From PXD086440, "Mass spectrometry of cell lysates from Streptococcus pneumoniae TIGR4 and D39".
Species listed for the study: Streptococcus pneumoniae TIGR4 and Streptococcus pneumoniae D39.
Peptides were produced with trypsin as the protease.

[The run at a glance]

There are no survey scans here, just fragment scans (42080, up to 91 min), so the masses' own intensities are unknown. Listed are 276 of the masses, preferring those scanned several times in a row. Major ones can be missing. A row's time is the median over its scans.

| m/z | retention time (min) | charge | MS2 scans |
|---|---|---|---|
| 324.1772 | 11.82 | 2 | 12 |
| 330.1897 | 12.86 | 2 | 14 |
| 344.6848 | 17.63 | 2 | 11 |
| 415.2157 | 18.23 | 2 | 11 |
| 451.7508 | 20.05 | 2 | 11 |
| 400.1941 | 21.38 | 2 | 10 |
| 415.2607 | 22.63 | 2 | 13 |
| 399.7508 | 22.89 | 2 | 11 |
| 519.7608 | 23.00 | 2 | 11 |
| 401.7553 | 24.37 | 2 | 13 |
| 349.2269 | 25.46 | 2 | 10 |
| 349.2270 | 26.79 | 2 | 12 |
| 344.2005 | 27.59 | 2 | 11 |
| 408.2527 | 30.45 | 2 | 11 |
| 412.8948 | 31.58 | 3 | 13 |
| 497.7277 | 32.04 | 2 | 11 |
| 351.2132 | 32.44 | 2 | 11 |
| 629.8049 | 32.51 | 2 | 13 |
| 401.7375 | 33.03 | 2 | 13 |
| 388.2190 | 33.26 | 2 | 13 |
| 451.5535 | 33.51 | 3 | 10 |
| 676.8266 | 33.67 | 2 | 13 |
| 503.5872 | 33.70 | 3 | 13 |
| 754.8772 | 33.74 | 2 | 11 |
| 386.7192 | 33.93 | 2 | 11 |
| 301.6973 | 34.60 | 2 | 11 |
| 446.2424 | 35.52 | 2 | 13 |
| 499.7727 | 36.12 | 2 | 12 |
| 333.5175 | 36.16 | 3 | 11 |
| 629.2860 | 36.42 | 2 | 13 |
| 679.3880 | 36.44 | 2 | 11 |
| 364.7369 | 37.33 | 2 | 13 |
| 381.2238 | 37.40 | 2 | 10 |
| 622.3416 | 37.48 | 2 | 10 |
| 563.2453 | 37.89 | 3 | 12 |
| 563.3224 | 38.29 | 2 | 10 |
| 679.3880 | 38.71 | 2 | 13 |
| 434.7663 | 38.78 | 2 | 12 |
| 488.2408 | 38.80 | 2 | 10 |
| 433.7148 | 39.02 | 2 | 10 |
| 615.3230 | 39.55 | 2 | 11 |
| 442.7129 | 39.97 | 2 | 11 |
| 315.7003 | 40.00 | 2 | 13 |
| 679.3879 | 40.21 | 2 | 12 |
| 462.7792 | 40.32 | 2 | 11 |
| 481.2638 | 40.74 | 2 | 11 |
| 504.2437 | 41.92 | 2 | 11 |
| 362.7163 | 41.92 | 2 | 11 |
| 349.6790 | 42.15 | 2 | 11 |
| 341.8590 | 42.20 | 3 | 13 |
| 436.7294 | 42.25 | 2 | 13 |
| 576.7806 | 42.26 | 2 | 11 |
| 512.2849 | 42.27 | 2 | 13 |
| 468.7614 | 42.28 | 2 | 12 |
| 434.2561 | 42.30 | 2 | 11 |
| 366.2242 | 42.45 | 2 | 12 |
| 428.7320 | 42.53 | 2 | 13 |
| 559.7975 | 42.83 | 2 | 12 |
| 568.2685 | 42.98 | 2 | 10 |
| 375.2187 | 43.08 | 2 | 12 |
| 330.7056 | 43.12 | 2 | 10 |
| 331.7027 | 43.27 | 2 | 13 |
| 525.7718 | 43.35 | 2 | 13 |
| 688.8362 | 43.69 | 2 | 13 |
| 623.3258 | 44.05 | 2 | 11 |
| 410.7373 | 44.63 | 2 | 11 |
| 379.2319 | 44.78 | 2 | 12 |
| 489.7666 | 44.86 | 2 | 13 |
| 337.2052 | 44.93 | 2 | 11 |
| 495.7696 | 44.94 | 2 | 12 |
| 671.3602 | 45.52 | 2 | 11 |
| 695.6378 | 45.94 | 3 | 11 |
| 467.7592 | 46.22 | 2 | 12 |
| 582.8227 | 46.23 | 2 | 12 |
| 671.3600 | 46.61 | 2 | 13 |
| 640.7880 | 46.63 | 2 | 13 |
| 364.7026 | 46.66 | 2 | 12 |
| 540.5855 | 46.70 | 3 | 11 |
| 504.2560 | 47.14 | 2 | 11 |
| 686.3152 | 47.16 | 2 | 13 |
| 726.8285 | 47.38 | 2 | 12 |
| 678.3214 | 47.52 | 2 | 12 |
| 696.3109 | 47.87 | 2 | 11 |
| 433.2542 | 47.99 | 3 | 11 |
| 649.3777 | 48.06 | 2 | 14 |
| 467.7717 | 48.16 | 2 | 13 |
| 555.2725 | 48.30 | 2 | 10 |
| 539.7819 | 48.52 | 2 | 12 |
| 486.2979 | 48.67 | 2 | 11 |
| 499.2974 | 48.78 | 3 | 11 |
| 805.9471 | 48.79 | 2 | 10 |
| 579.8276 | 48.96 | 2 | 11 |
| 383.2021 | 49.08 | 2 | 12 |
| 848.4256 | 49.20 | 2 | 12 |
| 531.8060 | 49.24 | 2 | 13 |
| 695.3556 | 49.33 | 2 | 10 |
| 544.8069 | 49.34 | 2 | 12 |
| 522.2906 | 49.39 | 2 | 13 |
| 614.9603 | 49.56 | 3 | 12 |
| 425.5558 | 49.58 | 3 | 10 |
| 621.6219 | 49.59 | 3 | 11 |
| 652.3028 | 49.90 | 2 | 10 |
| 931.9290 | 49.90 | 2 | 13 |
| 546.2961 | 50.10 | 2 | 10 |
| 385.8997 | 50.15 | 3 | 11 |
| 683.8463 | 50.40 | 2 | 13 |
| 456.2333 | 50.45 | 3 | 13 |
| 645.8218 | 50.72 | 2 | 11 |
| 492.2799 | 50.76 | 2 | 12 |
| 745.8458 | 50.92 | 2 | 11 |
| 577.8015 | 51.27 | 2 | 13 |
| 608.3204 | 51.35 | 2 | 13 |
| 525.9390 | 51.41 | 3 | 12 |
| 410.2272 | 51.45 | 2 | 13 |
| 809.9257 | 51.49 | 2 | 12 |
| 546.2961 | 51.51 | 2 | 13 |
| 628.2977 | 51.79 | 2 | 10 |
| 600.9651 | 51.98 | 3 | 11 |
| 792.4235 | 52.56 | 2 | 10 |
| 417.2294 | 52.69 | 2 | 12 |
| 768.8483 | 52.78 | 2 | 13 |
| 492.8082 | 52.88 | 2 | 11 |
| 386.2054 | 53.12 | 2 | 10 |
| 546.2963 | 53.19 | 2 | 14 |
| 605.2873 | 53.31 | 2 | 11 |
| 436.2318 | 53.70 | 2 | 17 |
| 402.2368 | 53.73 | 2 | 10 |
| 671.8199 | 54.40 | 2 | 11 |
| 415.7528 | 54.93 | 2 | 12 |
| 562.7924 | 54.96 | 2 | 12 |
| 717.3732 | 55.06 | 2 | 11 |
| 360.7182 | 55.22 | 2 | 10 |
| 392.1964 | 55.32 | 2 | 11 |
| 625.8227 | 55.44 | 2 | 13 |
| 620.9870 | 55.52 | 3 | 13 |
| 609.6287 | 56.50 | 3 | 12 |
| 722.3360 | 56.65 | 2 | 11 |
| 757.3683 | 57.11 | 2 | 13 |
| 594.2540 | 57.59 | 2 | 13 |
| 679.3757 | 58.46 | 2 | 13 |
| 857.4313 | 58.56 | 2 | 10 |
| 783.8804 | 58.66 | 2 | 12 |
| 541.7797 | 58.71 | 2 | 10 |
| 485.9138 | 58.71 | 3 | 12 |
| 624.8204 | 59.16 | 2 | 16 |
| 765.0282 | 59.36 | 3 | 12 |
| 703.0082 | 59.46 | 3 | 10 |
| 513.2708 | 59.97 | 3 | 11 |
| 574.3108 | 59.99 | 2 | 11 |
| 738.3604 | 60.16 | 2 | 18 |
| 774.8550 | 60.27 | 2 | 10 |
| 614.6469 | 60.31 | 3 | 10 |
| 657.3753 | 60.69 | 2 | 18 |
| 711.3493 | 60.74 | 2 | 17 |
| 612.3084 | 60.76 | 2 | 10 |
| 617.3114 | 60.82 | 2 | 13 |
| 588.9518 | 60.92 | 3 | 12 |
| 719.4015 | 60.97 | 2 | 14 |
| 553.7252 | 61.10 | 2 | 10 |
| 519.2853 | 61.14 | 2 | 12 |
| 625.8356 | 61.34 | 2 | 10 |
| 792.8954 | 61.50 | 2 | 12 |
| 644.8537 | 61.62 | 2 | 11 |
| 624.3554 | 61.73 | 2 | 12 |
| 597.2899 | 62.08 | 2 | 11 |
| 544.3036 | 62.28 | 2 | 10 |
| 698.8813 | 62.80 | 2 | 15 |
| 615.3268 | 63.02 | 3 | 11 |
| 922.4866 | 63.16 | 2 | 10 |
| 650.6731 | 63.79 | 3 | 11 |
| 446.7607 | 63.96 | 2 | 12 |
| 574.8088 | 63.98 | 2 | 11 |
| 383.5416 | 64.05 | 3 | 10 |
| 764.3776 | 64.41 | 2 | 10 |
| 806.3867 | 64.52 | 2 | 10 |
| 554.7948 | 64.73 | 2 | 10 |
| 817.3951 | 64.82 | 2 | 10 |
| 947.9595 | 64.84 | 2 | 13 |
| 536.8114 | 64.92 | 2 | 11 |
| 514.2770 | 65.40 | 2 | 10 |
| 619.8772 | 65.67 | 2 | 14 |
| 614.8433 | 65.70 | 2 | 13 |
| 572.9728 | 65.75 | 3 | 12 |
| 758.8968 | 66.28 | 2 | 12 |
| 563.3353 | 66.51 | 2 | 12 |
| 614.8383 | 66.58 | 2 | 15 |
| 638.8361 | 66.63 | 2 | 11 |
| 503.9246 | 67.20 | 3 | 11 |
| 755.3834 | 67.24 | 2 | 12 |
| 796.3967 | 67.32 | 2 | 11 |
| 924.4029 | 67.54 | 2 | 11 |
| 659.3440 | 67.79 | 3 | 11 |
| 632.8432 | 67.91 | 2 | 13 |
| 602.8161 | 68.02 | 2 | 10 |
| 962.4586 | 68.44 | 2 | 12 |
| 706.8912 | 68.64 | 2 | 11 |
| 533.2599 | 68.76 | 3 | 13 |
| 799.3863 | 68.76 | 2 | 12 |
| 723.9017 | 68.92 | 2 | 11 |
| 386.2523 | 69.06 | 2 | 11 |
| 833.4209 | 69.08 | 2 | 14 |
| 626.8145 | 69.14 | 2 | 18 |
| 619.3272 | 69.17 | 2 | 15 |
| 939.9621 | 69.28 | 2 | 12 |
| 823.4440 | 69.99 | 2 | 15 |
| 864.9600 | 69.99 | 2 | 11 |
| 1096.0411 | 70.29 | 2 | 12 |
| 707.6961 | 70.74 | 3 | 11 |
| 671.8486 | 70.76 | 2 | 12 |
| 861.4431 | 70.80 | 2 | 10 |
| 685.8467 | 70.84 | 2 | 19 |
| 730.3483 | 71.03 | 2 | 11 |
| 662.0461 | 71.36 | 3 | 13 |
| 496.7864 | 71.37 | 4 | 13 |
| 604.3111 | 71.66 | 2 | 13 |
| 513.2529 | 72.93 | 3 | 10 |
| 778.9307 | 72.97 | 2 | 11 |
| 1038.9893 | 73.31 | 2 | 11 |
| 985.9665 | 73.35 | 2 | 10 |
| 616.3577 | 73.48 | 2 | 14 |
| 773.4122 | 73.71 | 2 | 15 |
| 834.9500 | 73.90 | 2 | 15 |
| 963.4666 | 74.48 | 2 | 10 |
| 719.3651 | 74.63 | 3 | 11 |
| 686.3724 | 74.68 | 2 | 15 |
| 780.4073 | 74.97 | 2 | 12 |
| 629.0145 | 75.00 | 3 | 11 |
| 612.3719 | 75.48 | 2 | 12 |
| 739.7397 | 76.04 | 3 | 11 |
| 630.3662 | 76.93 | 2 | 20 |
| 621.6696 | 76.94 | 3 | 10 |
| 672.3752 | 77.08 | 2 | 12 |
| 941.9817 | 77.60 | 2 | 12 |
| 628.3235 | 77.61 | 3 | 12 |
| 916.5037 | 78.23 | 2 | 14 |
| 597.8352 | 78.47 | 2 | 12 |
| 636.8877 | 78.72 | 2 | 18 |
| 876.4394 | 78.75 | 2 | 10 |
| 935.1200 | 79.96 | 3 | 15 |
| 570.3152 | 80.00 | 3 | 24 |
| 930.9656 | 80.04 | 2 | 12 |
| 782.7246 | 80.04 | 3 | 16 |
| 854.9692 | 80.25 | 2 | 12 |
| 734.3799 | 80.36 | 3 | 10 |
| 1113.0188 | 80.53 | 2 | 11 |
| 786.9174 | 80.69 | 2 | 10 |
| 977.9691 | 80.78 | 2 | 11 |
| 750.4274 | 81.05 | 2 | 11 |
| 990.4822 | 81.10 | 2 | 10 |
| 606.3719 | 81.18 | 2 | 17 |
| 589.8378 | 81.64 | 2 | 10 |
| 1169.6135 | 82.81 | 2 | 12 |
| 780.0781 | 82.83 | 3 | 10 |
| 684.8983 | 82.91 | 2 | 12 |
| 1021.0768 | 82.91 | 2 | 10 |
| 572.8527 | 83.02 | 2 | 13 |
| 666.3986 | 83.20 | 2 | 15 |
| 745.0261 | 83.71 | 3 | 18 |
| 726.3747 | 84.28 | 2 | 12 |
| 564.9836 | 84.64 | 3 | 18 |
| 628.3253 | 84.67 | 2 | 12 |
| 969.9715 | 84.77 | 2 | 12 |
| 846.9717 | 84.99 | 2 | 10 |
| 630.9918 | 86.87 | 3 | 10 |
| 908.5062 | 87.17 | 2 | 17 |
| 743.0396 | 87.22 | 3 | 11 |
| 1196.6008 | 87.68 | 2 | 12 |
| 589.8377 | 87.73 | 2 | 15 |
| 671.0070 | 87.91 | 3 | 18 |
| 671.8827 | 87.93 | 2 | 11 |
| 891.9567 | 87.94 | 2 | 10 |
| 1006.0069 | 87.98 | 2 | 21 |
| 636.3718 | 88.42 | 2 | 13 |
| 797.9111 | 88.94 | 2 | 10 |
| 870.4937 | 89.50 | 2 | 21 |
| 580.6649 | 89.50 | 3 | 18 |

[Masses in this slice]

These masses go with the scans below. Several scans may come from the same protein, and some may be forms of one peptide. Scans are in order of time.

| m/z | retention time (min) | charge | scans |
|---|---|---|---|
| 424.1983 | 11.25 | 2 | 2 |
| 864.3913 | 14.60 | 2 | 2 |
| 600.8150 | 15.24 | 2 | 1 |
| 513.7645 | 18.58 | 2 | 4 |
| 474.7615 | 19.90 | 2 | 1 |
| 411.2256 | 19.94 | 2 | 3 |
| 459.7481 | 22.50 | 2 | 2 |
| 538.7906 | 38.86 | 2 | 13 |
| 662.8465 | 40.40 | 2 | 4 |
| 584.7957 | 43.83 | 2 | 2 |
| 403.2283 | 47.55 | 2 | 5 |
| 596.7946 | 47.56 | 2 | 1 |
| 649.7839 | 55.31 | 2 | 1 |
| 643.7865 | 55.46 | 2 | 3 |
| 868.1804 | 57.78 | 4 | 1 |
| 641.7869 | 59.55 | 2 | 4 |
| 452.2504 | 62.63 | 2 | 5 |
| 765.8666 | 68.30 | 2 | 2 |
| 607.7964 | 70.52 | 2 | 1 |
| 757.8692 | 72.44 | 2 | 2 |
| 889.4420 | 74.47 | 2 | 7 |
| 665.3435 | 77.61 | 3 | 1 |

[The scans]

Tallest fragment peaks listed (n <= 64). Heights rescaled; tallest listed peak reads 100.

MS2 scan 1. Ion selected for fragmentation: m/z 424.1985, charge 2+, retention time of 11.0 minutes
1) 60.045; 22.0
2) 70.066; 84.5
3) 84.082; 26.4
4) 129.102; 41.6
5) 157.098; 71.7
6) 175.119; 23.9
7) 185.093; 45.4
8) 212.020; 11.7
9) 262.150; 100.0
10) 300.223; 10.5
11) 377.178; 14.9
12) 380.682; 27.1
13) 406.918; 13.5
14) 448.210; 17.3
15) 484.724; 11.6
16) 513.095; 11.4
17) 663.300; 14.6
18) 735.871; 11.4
Top hit: SPSQADSR - near certain, 99%
Source protein: Oligopeptide transport system permease protein AmiC (amiC, P0A4M7)
Matched peaks:
* 262.150 = y2
* 70.066 = imm(P)
* 157.098 = a2
* 185.093 = b2
* 380.682 = y7^2
* 175.119 = y1
* 60.045 = a1
* 448.210 = y4
* 377.178 = y3
* 663.300 = y6

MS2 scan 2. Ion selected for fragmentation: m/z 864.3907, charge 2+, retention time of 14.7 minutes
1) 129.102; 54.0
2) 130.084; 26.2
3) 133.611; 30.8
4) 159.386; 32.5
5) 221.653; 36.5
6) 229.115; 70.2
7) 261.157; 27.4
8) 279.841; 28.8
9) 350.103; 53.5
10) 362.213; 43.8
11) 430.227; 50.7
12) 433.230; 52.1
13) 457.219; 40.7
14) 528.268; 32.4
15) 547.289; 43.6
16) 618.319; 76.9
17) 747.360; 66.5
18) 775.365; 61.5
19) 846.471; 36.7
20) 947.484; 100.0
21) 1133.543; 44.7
Top hit: ASSM[Oxidation]DSSVTVEANATNK - very likely, 90%
Source protein: Oligopeptide transport system permease protein AmiC (amiC, P0A4M7)
Matched peaks:
* 947.484 = y9
* 618.319 = y6
* 747.360 = y7
* 129.102 = y1-18
* 350.103 = SM[Oxidation]D internal
* 547.289 = y5
* 261.157 = y2
* 130.084 = y1-17

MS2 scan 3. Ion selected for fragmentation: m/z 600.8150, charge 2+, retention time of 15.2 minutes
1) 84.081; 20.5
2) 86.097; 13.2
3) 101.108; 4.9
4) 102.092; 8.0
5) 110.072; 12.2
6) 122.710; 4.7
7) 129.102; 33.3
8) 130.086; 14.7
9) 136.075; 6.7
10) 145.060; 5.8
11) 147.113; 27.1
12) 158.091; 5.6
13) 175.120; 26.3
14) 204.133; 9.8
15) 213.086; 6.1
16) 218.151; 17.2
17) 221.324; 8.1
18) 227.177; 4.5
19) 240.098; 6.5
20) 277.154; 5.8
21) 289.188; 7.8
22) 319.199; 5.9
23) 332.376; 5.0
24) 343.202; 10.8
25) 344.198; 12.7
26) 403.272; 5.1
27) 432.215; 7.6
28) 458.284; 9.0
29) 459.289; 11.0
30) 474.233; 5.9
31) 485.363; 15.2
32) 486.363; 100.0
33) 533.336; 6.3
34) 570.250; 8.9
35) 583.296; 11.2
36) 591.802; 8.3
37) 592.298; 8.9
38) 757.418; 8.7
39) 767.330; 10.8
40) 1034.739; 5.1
Top hit: QESVSHTLTAK - near certain, 99%
Source protein: Pneumococcal histidine triad protein A (phpA, A0A0H2ZRF0)
Matched peaks:
* 129.102 = y1-18
* 147.113 = y1
* 84.081 = imm(K-17)
* 218.151 = y2
* 130.086 = y1-17
* 86.097 = imm(L/I)
* 110.072 = imm(H)
* 592.298 = precursor-17^2
* 757.418 = y7
* 591.802 = precursor-18^2
* 240.098 = b2-18
* 533.336 = y5
* 319.199 = y3
* 101.108 = imm(K)

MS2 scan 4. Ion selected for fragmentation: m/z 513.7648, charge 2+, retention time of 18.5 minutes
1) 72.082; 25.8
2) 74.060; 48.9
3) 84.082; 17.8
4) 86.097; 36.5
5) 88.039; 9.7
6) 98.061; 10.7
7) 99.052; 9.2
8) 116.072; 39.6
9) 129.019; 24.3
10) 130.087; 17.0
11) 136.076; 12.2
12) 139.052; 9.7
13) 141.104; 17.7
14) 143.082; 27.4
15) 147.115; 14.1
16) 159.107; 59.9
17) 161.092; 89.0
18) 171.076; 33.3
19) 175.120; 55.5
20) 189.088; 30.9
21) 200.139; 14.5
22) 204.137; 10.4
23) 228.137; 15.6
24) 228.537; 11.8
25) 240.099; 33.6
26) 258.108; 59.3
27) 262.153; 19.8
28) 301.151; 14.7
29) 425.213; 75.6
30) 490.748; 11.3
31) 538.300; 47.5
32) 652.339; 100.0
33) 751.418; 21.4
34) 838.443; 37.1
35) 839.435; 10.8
Top hit: TSSVNIYSR - near certain, 99%
Source protein: Oligopeptide transport system permease protein AmiC (amiC, P0A4M7)
Matched peaks:
* 652.339 = y5
* 161.092 = a2
* 425.213 = y3
* 258.108 = b3-18
* 175.120 = y1
* 74.060 = a1
* 538.300 = y4
* 838.443 = y7
* 86.097 = imm(L/I)
* 171.076 = b2-18
* 189.088 = b2
* 72.082 = imm(V)
* 751.418 = y6
* 262.153 = y2
* 301.151 = SVN internal
* 136.076 = imm(Y)

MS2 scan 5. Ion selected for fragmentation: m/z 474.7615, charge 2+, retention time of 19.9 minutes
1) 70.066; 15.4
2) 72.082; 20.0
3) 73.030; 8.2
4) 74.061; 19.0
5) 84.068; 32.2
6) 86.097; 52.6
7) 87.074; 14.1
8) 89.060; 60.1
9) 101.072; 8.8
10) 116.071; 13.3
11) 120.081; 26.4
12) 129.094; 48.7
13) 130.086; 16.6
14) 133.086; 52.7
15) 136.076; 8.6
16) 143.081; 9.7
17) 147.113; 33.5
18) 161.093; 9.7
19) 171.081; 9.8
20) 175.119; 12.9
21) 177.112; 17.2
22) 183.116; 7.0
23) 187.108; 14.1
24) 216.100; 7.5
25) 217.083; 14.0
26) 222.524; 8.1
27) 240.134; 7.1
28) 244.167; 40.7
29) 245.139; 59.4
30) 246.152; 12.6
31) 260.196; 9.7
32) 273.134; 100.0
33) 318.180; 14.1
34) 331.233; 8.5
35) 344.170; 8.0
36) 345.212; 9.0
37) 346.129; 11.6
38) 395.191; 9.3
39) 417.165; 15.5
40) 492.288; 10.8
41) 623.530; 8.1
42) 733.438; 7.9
Top hit: TNQIFTPK - near certain, 99%
Source protein: Type II restriction endonuclease, putative (SPD_1079, A0A0H2ZPQ1)
Matched peaks:
* 86.097 = imm(L/I)
* 244.167 = y2
* 147.113 = y1
* 120.081 = imm(F)
* 74.061 = a1
* 130.086 = y1-17
* 70.066 = imm(P)
* 492.288 = y4
* 345.212 = y3
* 101.072 = imm(Q)
* 733.438 = y6
* 216.100 = b2

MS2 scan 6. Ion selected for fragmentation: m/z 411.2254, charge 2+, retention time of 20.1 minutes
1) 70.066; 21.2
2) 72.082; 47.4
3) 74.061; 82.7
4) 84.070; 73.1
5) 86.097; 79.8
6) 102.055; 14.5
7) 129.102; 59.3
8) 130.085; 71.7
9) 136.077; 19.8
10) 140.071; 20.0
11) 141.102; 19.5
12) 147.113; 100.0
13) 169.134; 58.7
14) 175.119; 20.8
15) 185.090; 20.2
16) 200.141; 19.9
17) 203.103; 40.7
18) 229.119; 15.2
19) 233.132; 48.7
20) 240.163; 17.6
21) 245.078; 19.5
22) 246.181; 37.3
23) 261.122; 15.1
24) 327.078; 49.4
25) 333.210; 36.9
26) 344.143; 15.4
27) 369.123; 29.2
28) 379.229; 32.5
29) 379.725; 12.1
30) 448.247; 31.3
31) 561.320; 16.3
Top hit: M[Oxidation]LIDSVK - near certain, 99%
Source protein: Oligopeptide transport system permease protein AmiC (amiC, P0A4M7)
Matched peaks:
* 147.113 = y1
* 86.097 = imm(L/I)
* 130.085 = y1-17
* 129.102 = y1-18
* 233.132 = a2
* 72.082 = imm(V)
* 246.181 = y2
* 333.210 = y3
* 448.247 = y4
* 561.320 = y5
* 229.119 = ID internal
* 261.122 = b2

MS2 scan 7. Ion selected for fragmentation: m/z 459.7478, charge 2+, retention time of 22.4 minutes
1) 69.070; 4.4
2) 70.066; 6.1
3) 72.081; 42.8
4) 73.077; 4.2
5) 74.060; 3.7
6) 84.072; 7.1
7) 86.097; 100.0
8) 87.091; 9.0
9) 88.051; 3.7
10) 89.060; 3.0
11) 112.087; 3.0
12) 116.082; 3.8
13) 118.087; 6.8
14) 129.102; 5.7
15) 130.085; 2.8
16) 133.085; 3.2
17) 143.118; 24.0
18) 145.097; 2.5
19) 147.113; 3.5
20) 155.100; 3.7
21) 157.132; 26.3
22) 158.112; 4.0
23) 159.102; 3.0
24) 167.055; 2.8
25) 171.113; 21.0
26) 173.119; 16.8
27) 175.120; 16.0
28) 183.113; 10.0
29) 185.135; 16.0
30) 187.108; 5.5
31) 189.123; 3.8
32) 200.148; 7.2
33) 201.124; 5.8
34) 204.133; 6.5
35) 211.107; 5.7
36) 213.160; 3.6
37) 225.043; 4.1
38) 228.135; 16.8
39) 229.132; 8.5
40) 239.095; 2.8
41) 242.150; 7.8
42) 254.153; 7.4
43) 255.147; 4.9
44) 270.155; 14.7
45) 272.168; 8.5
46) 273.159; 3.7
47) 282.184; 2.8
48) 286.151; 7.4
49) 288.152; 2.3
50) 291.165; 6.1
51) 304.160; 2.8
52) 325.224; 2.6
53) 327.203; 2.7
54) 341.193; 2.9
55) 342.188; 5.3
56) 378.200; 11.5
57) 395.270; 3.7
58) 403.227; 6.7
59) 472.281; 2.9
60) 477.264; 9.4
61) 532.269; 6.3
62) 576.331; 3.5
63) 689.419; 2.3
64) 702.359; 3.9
Top hit: no reliable match
Several fragments fit a peptide of similar m/z: INLVVSSGK, 2+, precursor 458.78. Ions: y1 147.113, y2 204.133, b2 228.135, y3 291.165, y4 378.200, y5 477.264, y6 576.331, y7 689.419

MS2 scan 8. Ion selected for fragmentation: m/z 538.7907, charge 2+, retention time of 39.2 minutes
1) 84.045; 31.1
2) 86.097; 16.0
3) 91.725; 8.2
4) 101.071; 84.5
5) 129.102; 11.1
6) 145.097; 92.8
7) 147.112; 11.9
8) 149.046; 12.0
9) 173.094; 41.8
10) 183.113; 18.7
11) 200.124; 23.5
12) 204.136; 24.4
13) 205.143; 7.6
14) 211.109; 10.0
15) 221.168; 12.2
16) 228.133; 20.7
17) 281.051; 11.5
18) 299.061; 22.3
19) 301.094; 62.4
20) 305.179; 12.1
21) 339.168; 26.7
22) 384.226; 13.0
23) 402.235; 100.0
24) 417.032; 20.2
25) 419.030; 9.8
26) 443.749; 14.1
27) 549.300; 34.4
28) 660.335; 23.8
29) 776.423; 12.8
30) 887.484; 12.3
Top hit: TAQVQFPTGK - near certain, 99%
Source protein: Oligopeptide transport system permease protein AmiC (amiC, P0A4M7)
Matched peaks:
* 402.235 = y4
* 145.097 = a2
* 101.071 = imm(Q)
* 173.094 = b2
* 549.300 = y5
* 84.045 = imm(Q-17)
* 204.136 = y2
* 660.335 = y6-17
* 228.133 = QV internal
* 384.226 = y4-18
* 776.423 = y7
* 305.179 = y3
* 147.112 = y1
* 129.102 = y1-18

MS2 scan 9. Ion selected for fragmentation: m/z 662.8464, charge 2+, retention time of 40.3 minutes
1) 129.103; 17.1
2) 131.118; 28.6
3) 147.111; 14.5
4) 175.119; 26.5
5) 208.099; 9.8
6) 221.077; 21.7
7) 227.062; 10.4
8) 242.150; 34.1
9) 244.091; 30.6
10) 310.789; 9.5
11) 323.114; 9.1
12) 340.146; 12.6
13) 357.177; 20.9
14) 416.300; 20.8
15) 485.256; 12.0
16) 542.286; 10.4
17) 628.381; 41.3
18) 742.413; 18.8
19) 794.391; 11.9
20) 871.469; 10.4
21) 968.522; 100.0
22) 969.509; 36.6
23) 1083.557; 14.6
Top hit: IQDPENPDLKR - near certain, 99%
Source protein: Oligopeptide transport system permease protein AmiC (amiC, P0A4M7)
Matched peaks:
* 968.522 = y8
* 628.381 = y5
* 242.150 = b2
* 175.119 = y1
* 357.177 = b3
* 416.300 = y3
* 742.413 = y6
* 1083.557 = y9
* 340.146 = b3-17
* 542.286 = y9^2
* 871.469 = y7

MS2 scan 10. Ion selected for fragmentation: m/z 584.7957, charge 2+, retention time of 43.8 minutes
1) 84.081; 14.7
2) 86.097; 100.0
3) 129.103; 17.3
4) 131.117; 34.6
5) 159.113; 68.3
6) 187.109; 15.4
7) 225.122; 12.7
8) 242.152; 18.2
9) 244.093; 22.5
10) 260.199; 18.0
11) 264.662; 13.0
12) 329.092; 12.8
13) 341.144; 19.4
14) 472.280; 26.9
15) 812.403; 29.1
Against scan 9, this peptide measures about 156.10 Da lighter. Shared peaks include scan 9's b2. Shifted by that mass: that scan's y3 to 260.199 (y2 here), y5 to 472.280 (y4 here), y8 to 812.403 (y7 here).
Top hit: IQDPENPDLK - very likely, 90%
Source protein: Oligopeptide transport system permease protein AmiC (amiC, P0A4M7)
Matched peaks:
* 86.097 = imm(L/I)
* 812.403 = y7
* 472.280 = y4
* 244.093 = QD internal
* 341.144 = QDP internal
* 242.152 = b2
* 260.199 = y2
* 129.103 = y1-18
* 84.081 = imm(K-17)
* 225.122 = b2-17

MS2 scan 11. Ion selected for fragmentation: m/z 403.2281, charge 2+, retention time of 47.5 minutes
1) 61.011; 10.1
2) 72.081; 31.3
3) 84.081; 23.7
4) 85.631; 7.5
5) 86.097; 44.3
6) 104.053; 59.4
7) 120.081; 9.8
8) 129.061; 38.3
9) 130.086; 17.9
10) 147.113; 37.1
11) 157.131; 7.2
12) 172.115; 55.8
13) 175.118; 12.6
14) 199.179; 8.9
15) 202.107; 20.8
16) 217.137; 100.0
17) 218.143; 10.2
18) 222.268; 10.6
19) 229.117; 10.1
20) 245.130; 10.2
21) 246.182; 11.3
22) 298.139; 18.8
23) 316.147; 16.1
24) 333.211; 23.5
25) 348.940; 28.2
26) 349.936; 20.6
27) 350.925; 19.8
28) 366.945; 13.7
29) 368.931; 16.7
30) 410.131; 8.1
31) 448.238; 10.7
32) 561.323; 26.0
Relative to scan 6, the neutral mass is about 15.99 Da lighter. Shared peaks include that scan's y1, y2, y3, y4 and y5. Moved by the same mass: scan 6's b2 to 245.130.
Top hit: MLIDSVK - near certain, 99%
Source protein: Oligopeptide transport system permease protein AmiC (amiC, P0A4M7)
Matched peaks:
* 217.137 = a2
* 104.053 = imm(M)
* 86.097 = imm(L/I)
* 147.113 = y1
* 72.081 = imm(V)
* 561.323 = y5
* 84.081 = imm(K-17)
* 333.211 = y3
* 298.139 = IDS-18 internal
* 130.086 = y1-17
* 316.147 = IDS internal
* 246.182 = y2
* 448.238 = y4
* 218.143 = a2 iso1
* 245.130 = b2
* 229.117 = ID internal

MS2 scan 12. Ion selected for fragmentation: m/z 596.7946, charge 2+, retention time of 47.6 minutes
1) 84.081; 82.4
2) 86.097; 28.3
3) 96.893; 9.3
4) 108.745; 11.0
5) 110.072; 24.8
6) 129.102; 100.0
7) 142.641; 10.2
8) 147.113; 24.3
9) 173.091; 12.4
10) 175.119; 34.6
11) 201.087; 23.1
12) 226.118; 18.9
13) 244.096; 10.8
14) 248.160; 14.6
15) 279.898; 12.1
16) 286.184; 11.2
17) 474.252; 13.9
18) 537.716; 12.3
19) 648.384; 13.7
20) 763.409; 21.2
Top hit: no peptide assigned

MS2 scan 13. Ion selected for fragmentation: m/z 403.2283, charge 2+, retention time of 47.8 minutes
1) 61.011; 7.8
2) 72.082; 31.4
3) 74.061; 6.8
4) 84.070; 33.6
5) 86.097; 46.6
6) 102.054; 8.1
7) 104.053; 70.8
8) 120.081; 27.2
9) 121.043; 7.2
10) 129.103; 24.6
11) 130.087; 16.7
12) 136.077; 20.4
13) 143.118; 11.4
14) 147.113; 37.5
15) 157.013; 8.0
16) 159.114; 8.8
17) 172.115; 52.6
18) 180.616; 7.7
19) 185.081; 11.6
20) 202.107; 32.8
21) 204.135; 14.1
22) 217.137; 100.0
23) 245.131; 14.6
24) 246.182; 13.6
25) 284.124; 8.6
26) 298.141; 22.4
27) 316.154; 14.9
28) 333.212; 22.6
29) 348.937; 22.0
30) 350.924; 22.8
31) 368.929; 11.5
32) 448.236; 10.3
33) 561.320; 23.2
The same precursor as scan 11 and at about the same time. Recurring here: scan 11's b2, y1, y2, y3, y4 and y5.
Top hit: MLIDSVK - near certain, 99%
Source protein: Oligopeptide transport system permease protein AmiC (amiC, P0A4M7)
Matched peaks:
* 217.137 = a2
* 104.053 = imm(M)
* 86.097 = imm(L/I)
* 147.113 = y1
* 72.082 = imm(V)
* 129.103 = y1-18
* 561.320 = y5
* 333.212 = y3
* 130.087 = y1-17
* 245.131 = b2
* 246.182 = y2
* 448.236 = y4

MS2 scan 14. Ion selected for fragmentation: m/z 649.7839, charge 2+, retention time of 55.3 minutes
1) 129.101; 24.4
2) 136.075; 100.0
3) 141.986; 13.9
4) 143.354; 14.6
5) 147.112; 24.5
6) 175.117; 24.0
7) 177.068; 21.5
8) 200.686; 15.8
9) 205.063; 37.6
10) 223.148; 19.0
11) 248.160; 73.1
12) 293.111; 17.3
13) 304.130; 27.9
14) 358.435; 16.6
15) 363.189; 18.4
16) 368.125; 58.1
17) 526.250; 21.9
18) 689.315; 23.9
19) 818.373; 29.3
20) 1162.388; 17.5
Top hit: M[Oxidation]GYIEYYDTK - near certain, 99%
Source protein: Oligopeptide transport system permease protein AmiC (amiC, P0A4M7)
Matched peaks:
* 136.075 = imm(Y)
* 248.160 = y2
* 368.125 = b3
* 205.063 = b2
* 304.130 = b3-64
* 147.112 = y1
* 129.101 = y1-18
* 689.315 = y5
* 526.250 = y4
* 177.068 = a2
* 363.189 = y3
* 293.111 = EY internal

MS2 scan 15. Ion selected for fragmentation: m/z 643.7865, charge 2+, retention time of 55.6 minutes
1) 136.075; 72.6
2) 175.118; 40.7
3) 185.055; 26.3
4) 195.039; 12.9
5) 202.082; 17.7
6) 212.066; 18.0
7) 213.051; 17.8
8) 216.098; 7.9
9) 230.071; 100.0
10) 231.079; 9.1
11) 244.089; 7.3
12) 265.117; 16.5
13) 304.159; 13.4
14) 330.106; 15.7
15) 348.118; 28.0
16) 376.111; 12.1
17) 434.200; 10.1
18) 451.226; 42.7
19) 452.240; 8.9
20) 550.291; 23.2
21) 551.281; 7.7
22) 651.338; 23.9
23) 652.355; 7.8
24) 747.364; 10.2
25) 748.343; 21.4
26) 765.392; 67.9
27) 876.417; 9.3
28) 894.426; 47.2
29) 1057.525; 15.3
Top hit: DNYENTVFER - near certain, 99%
Source protein: Oligopeptide transport system permease protein AmiC (amiC, P0A4M7)
Matched peaks:
* 136.075 = imm(Y)
* 765.392 = y6
* 894.426 = y7
* 451.226 = y3
* 175.118 = y1
* 651.338 = y5
* 550.291 = y4
* 748.343 = y6-17
* 212.066 = b2-18
* 213.051 = b2-17
* 202.082 = a2
* 304.159 = y2
* 376.111 = b3-17
* 747.364 = y6-18
* 434.200 = y3-17
* 876.417 = y7-18
* 216.098 = NT internal
* 244.089 = EN internal

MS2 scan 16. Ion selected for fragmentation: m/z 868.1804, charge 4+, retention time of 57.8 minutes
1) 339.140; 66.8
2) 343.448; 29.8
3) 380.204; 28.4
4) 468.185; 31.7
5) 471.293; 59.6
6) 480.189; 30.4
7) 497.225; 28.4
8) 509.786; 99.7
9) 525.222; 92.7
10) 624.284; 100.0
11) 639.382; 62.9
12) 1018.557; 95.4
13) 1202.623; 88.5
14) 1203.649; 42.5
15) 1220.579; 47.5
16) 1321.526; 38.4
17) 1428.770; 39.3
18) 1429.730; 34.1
Top hit: SNHWVPDSRPEEPSPQPTPEPSPGPQPAPNLK - toss-up, 40%; alternatively SNHWVPDSRPEQPSPQPTPEPSPGPQPAPNLK at M+1 - long shot, 15%
The evidence is split between these peptides.
Matched peaks, taking the likeliest candidate:
* 624.284 = b5
* 509.786 = y10^2
* 1018.557 = y10
* 525.222 = b4
* 339.140 = b3
* 639.382 = y6
* 471.293 = y4
* 1428.770 = y14
* 497.225 = a4

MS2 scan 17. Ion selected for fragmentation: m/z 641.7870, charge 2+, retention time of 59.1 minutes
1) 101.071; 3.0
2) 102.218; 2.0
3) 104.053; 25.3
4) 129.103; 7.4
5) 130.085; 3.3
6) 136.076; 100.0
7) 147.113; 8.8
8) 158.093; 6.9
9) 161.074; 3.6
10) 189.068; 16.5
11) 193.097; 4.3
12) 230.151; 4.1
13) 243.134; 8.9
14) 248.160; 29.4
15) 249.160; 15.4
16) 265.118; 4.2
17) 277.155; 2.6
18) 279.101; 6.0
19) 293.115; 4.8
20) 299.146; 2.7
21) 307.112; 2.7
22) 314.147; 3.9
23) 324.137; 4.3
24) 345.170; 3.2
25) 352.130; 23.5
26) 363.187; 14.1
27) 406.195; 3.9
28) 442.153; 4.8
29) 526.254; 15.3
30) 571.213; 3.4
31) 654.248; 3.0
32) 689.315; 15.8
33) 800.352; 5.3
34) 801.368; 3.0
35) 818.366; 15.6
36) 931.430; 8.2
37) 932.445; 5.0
Against scan 14, the neutral mass is about 15.99 Da lighter. The peaks in common include scan 14's y1, y2, y3, y4 and y5. Moved by the same mass: that scan's b2 to 189.068, b3 to 352.130.
Top hit: MGYIEYYDTK - near certain, 99%
Source protein: Oligopeptide transport system permease protein AmiC (amiC, P0A4M7)
Matched peaks:
* 136.076 = imm(Y)
* 248.160 = y2
* 104.053 = imm(M)
* 352.130 = b3
* 189.068 = b2
* 689.315 = y5
* 818.366 = y6
* 249.160 = YI-28 internal
* 526.254 = y4
* 363.187 = y3
* 243.134 = IE internal
* 147.113 = y1
* 931.430 = y7
* 129.103 = y1-18
* 800.352 = y6-18
* 293.115 = EY internal
* 324.137 = a3
* 265.118 = EY-28 internal
* 230.151 = y2-18
* 406.195 = YIE internal
* 161.074 = a2
* 130.085 = y1-17
* 345.170 = y3-18
* 277.155 = YI internal

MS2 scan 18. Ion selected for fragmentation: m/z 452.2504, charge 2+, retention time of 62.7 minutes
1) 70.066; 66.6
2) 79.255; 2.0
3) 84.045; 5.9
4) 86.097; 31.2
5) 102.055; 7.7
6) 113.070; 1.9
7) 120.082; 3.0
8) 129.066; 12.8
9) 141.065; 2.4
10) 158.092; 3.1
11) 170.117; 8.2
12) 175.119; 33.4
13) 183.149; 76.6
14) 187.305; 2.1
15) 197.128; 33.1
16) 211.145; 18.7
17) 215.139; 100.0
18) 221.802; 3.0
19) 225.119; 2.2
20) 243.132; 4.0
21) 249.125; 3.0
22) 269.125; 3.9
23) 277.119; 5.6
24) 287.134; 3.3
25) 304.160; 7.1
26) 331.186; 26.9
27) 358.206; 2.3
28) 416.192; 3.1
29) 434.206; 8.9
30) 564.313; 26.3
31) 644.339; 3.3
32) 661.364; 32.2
Top hit: EIPIFER - very likely, 90%
Source protein: Oligopeptide transport system permease protein AmiC (amiC, P0A4M7)
Matched peaks:
* 215.139 = a2
* 183.149 = IP-28 internal
* 70.066 = imm(P)
* 175.119 = y1
* 661.364 = y5
* 86.097 = imm(L/I)
* 331.186 = y5^2
* 564.313 = y4
* 211.145 = IP internal
* 434.206 = y3-17
* 102.055 = a1
* 304.160 = y2
* 84.045 = imm(E-18)
* 277.119 = FE internal
* 243.132 = b2
* 287.134 = y2-17
* 644.339 = y5-17
* 158.092 = y1-17
* 120.082 = imm(F)

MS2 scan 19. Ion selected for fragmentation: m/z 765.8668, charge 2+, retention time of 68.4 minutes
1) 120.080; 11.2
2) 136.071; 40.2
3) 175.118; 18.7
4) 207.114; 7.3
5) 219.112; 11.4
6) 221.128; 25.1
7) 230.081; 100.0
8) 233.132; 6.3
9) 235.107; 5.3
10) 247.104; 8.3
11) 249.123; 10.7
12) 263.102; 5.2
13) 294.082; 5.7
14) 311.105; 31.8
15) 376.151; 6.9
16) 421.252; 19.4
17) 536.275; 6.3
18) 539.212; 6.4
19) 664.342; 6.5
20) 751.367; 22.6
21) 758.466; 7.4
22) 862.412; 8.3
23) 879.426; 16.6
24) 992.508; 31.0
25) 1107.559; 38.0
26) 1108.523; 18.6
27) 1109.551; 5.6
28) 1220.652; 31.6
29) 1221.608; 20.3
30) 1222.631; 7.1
Top hit: YM[Oxidation]IDLQSQDFVR - near certain, 99%
Source protein: Oligopeptide transport system permease protein AmiC (amiC, P0A4M7)
Matched peaks:
* 311.105 = b2
* 992.508 = y8
* 751.367 = y6
* 421.252 = y3
* 175.118 = y1
* 879.426 = y7
* 120.080 = imm(F)
* 862.412 = y7-17
* 247.104 = b2-64
* 376.151 = M[Oxidation]ID internal
* 664.342 = y5
* 539.212 = b4
* 536.275 = y4
* 235.107 = DF-28 internal
* 263.102 = DF internal

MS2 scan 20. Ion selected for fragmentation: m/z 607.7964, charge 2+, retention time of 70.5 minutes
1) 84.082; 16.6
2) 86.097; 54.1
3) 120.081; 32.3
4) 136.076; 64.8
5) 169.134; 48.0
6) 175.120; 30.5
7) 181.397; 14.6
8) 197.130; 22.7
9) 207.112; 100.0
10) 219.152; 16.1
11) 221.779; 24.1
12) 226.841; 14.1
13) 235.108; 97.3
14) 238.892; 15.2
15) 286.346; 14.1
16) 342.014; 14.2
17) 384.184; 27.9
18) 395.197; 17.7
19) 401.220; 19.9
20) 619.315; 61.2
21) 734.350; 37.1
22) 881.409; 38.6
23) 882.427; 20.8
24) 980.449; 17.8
Top hit: AYVFDFAPER - near certain, 99%
Source protein: Type II restriction endonuclease, putative (SPD_1079, A0A0H2ZPQ1)
Matched peaks:
* 207.112 = a2
* 235.108 = b2
* 136.076 = imm(Y)
* 619.315 = y5
* 881.409 = y7
* 734.350 = y6
* 120.081 = imm(F)
* 175.120 = y1
* 384.184 = y3-17
* 401.220 = y3

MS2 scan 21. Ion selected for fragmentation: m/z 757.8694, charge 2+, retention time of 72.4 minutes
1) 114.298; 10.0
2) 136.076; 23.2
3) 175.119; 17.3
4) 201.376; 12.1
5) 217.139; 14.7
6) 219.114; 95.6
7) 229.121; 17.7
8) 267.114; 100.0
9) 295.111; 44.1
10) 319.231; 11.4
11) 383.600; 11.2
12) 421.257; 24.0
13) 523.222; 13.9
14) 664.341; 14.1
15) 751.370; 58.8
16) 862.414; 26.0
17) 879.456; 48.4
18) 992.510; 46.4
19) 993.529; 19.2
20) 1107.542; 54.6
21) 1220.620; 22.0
Compared with scan 19, the neutral mass is about 15.99 Da lighter. The peaks in common include scan 19's y1, y3, y5, y6 and y8. Shifted by that mass: that scan's b2 to 295.111, b4 to 523.222.
Top hit: YMIDLQSQDFVR - near certain, 99%
Source protein: Oligopeptide transport system permease protein AmiC (amiC, P0A4M7)
Matched peaks:
* 267.114 = a2
* 751.370 = y6
* 1107.542 = y9
* 992.510 = y8
* 295.111 = b2
* 862.414 = y7-17
* 421.257 = y3
* 136.076 = imm(Y)
* 1220.620 = y10
* 175.119 = y1
* 664.341 = y5
* 523.222 = b4

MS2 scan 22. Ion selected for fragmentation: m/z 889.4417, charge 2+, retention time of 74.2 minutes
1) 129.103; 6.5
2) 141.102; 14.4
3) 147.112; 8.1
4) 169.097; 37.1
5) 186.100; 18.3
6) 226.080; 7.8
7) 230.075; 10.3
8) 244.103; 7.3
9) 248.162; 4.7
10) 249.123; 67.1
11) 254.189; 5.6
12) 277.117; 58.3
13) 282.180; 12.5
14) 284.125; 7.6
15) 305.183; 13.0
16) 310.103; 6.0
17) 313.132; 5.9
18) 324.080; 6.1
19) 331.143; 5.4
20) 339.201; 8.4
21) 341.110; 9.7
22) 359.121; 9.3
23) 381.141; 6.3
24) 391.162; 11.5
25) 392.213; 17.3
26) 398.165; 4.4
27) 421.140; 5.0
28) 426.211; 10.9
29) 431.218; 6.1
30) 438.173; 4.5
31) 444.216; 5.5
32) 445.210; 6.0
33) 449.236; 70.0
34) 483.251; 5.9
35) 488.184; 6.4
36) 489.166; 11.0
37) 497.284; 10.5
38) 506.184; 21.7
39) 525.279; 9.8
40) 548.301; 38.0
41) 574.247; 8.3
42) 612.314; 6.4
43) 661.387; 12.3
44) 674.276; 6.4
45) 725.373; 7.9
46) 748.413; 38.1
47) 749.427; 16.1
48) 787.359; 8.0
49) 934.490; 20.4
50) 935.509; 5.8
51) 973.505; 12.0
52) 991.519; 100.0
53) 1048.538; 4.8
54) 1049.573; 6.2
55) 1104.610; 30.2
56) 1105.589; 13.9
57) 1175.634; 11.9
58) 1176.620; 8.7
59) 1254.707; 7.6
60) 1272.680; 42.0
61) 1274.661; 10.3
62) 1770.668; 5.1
Top hit: FENDPAIGWSLVGSGTK - near certain, 99%
Source protein: Oligopeptide transport system permease protein AmiC (amiC, P0A4M7)
Matched peaks:
* 991.519 = y10
* 449.236 = y5
* 249.123 = a2
* 277.117 = b2
* 1272.680 = y13
* 748.413 = y8
* 548.301 = y6
* 169.097 = PA internal
* 1104.610 = y11
* 506.184 = b4
* 934.490 = y9
* 392.213 = y4
* 141.102 = PA-28 internal
* 305.183 = y3
* 282.180 = PAI internal
* 661.387 = y7
* 973.505 = y10-18
* 1175.634 = y12
* 391.162 = b3
* 489.166 = b4-17
* 230.075 = ND internal
* 525.279 = PAIGW internal
* 341.110 = END-18 internal
* 359.121 = END internal
* 339.201 = PAIG internal
* 147.112 = y1
* 787.359 = b7
* 284.125 = DPA internal
* 1254.707 = y13-18
* 129.103 = y1-18
* 612.314 = PAIGWS internal
* 674.276 = b6
* 488.184 = b4-18
* 431.218 = y5-18
* 248.162 = y2
* 398.165 = NDPA internal

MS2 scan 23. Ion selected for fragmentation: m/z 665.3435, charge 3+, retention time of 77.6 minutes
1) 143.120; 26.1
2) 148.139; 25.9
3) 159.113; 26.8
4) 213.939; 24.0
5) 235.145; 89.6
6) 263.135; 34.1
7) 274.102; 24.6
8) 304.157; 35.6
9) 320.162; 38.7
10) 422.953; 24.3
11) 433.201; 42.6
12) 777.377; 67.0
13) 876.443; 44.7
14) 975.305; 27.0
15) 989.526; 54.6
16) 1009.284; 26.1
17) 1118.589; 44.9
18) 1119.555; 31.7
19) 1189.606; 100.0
Top hit: VYGLGESVAELVTKDEER - near certain, 99%
Source protein: Type II restriction endonuclease, putative (SPD_1079, A0A0H2ZPQ1)
Matched peaks:
* 1189.606 = y10
* 235.145 = a2
* 777.377 = y6
* 989.526 = y8
* 1118.589 = b11
* 876.443 = b9
* 433.201 = y3
* 320.162 = b3
* 304.157 = y2
* 263.135 = b2
* 274.102 = GES internal

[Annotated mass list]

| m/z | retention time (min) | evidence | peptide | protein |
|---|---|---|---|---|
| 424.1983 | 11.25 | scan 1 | SPSQADSR | amiC |
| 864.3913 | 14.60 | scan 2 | ASSM[Oxidation]DSSVTVEANATNK | amiC |
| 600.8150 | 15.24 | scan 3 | QESVSHTLTAK | phpA |
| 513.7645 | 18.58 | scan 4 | TSSVNIYSR | amiC |
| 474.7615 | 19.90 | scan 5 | TNQIFTPK | Type II restriction endonuclease, putative (A0A0H2ZPQ1) |
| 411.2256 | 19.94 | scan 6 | M[Oxidation]LIDSVK | amiC |
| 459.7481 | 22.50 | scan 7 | not assigned | - |
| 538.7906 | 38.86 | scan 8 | TAQVQFPTGK | amiC |
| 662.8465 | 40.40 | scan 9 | IQDPENPDLKR | amiC |
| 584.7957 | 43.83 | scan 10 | IQDPENPDLK | amiC |
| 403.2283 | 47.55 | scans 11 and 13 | MLIDSVK | amiC |
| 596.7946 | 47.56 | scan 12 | not assigned | - |
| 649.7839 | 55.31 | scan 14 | M[Oxidation]GYIEYYDTK | amiC |
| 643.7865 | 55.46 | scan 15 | DNYENTVFER | amiC |
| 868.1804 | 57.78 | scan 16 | SNHWVPDSRPEEPSPQPTPEPSPGPQPAPNLK (only a guess) | - |
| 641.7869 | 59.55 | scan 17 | MGYIEYYDTK | amiC |
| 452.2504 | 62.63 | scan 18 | EIPIFER | amiC |
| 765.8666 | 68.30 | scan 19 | YM[Oxidation]IDLQSQDFVR | amiC |
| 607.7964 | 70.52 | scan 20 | AYVFDFAPER | Type II restriction endonuclease, putative (A0A0H2ZPQ1) |
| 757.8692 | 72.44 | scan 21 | YMIDLQSQDFVR | amiC |
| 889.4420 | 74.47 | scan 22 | FENDPAIGWSLVGSGTK | amiC |
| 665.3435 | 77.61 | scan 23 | VYGLGESVAELVTKDEER | Type II restriction endonuclease, putative (A0A0H2ZPQ1) |

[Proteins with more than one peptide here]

- Scans 1, 2, 4, 6, 8, 9, 10, 11, 13, 14, 15, 17, 18, 19, 21 and 22: 12 peptides of Oligopeptide transport system permease protein AmiC (amiC, P0A4M7). These scans cover residues 54-73, 79-95, 125-131, 148-158, 162-178, 226-235, 237-245, 249-256, 382-393 and 448-454 of its 498 residues.
- Scans 5, 20 and 23: 3 peptides of Type II restriction endonuclease, putative (SPD_1079, A0A0H2ZPQ1). These scans cover residues 545-554, 700-717 and 954-961 of its 1084 residues.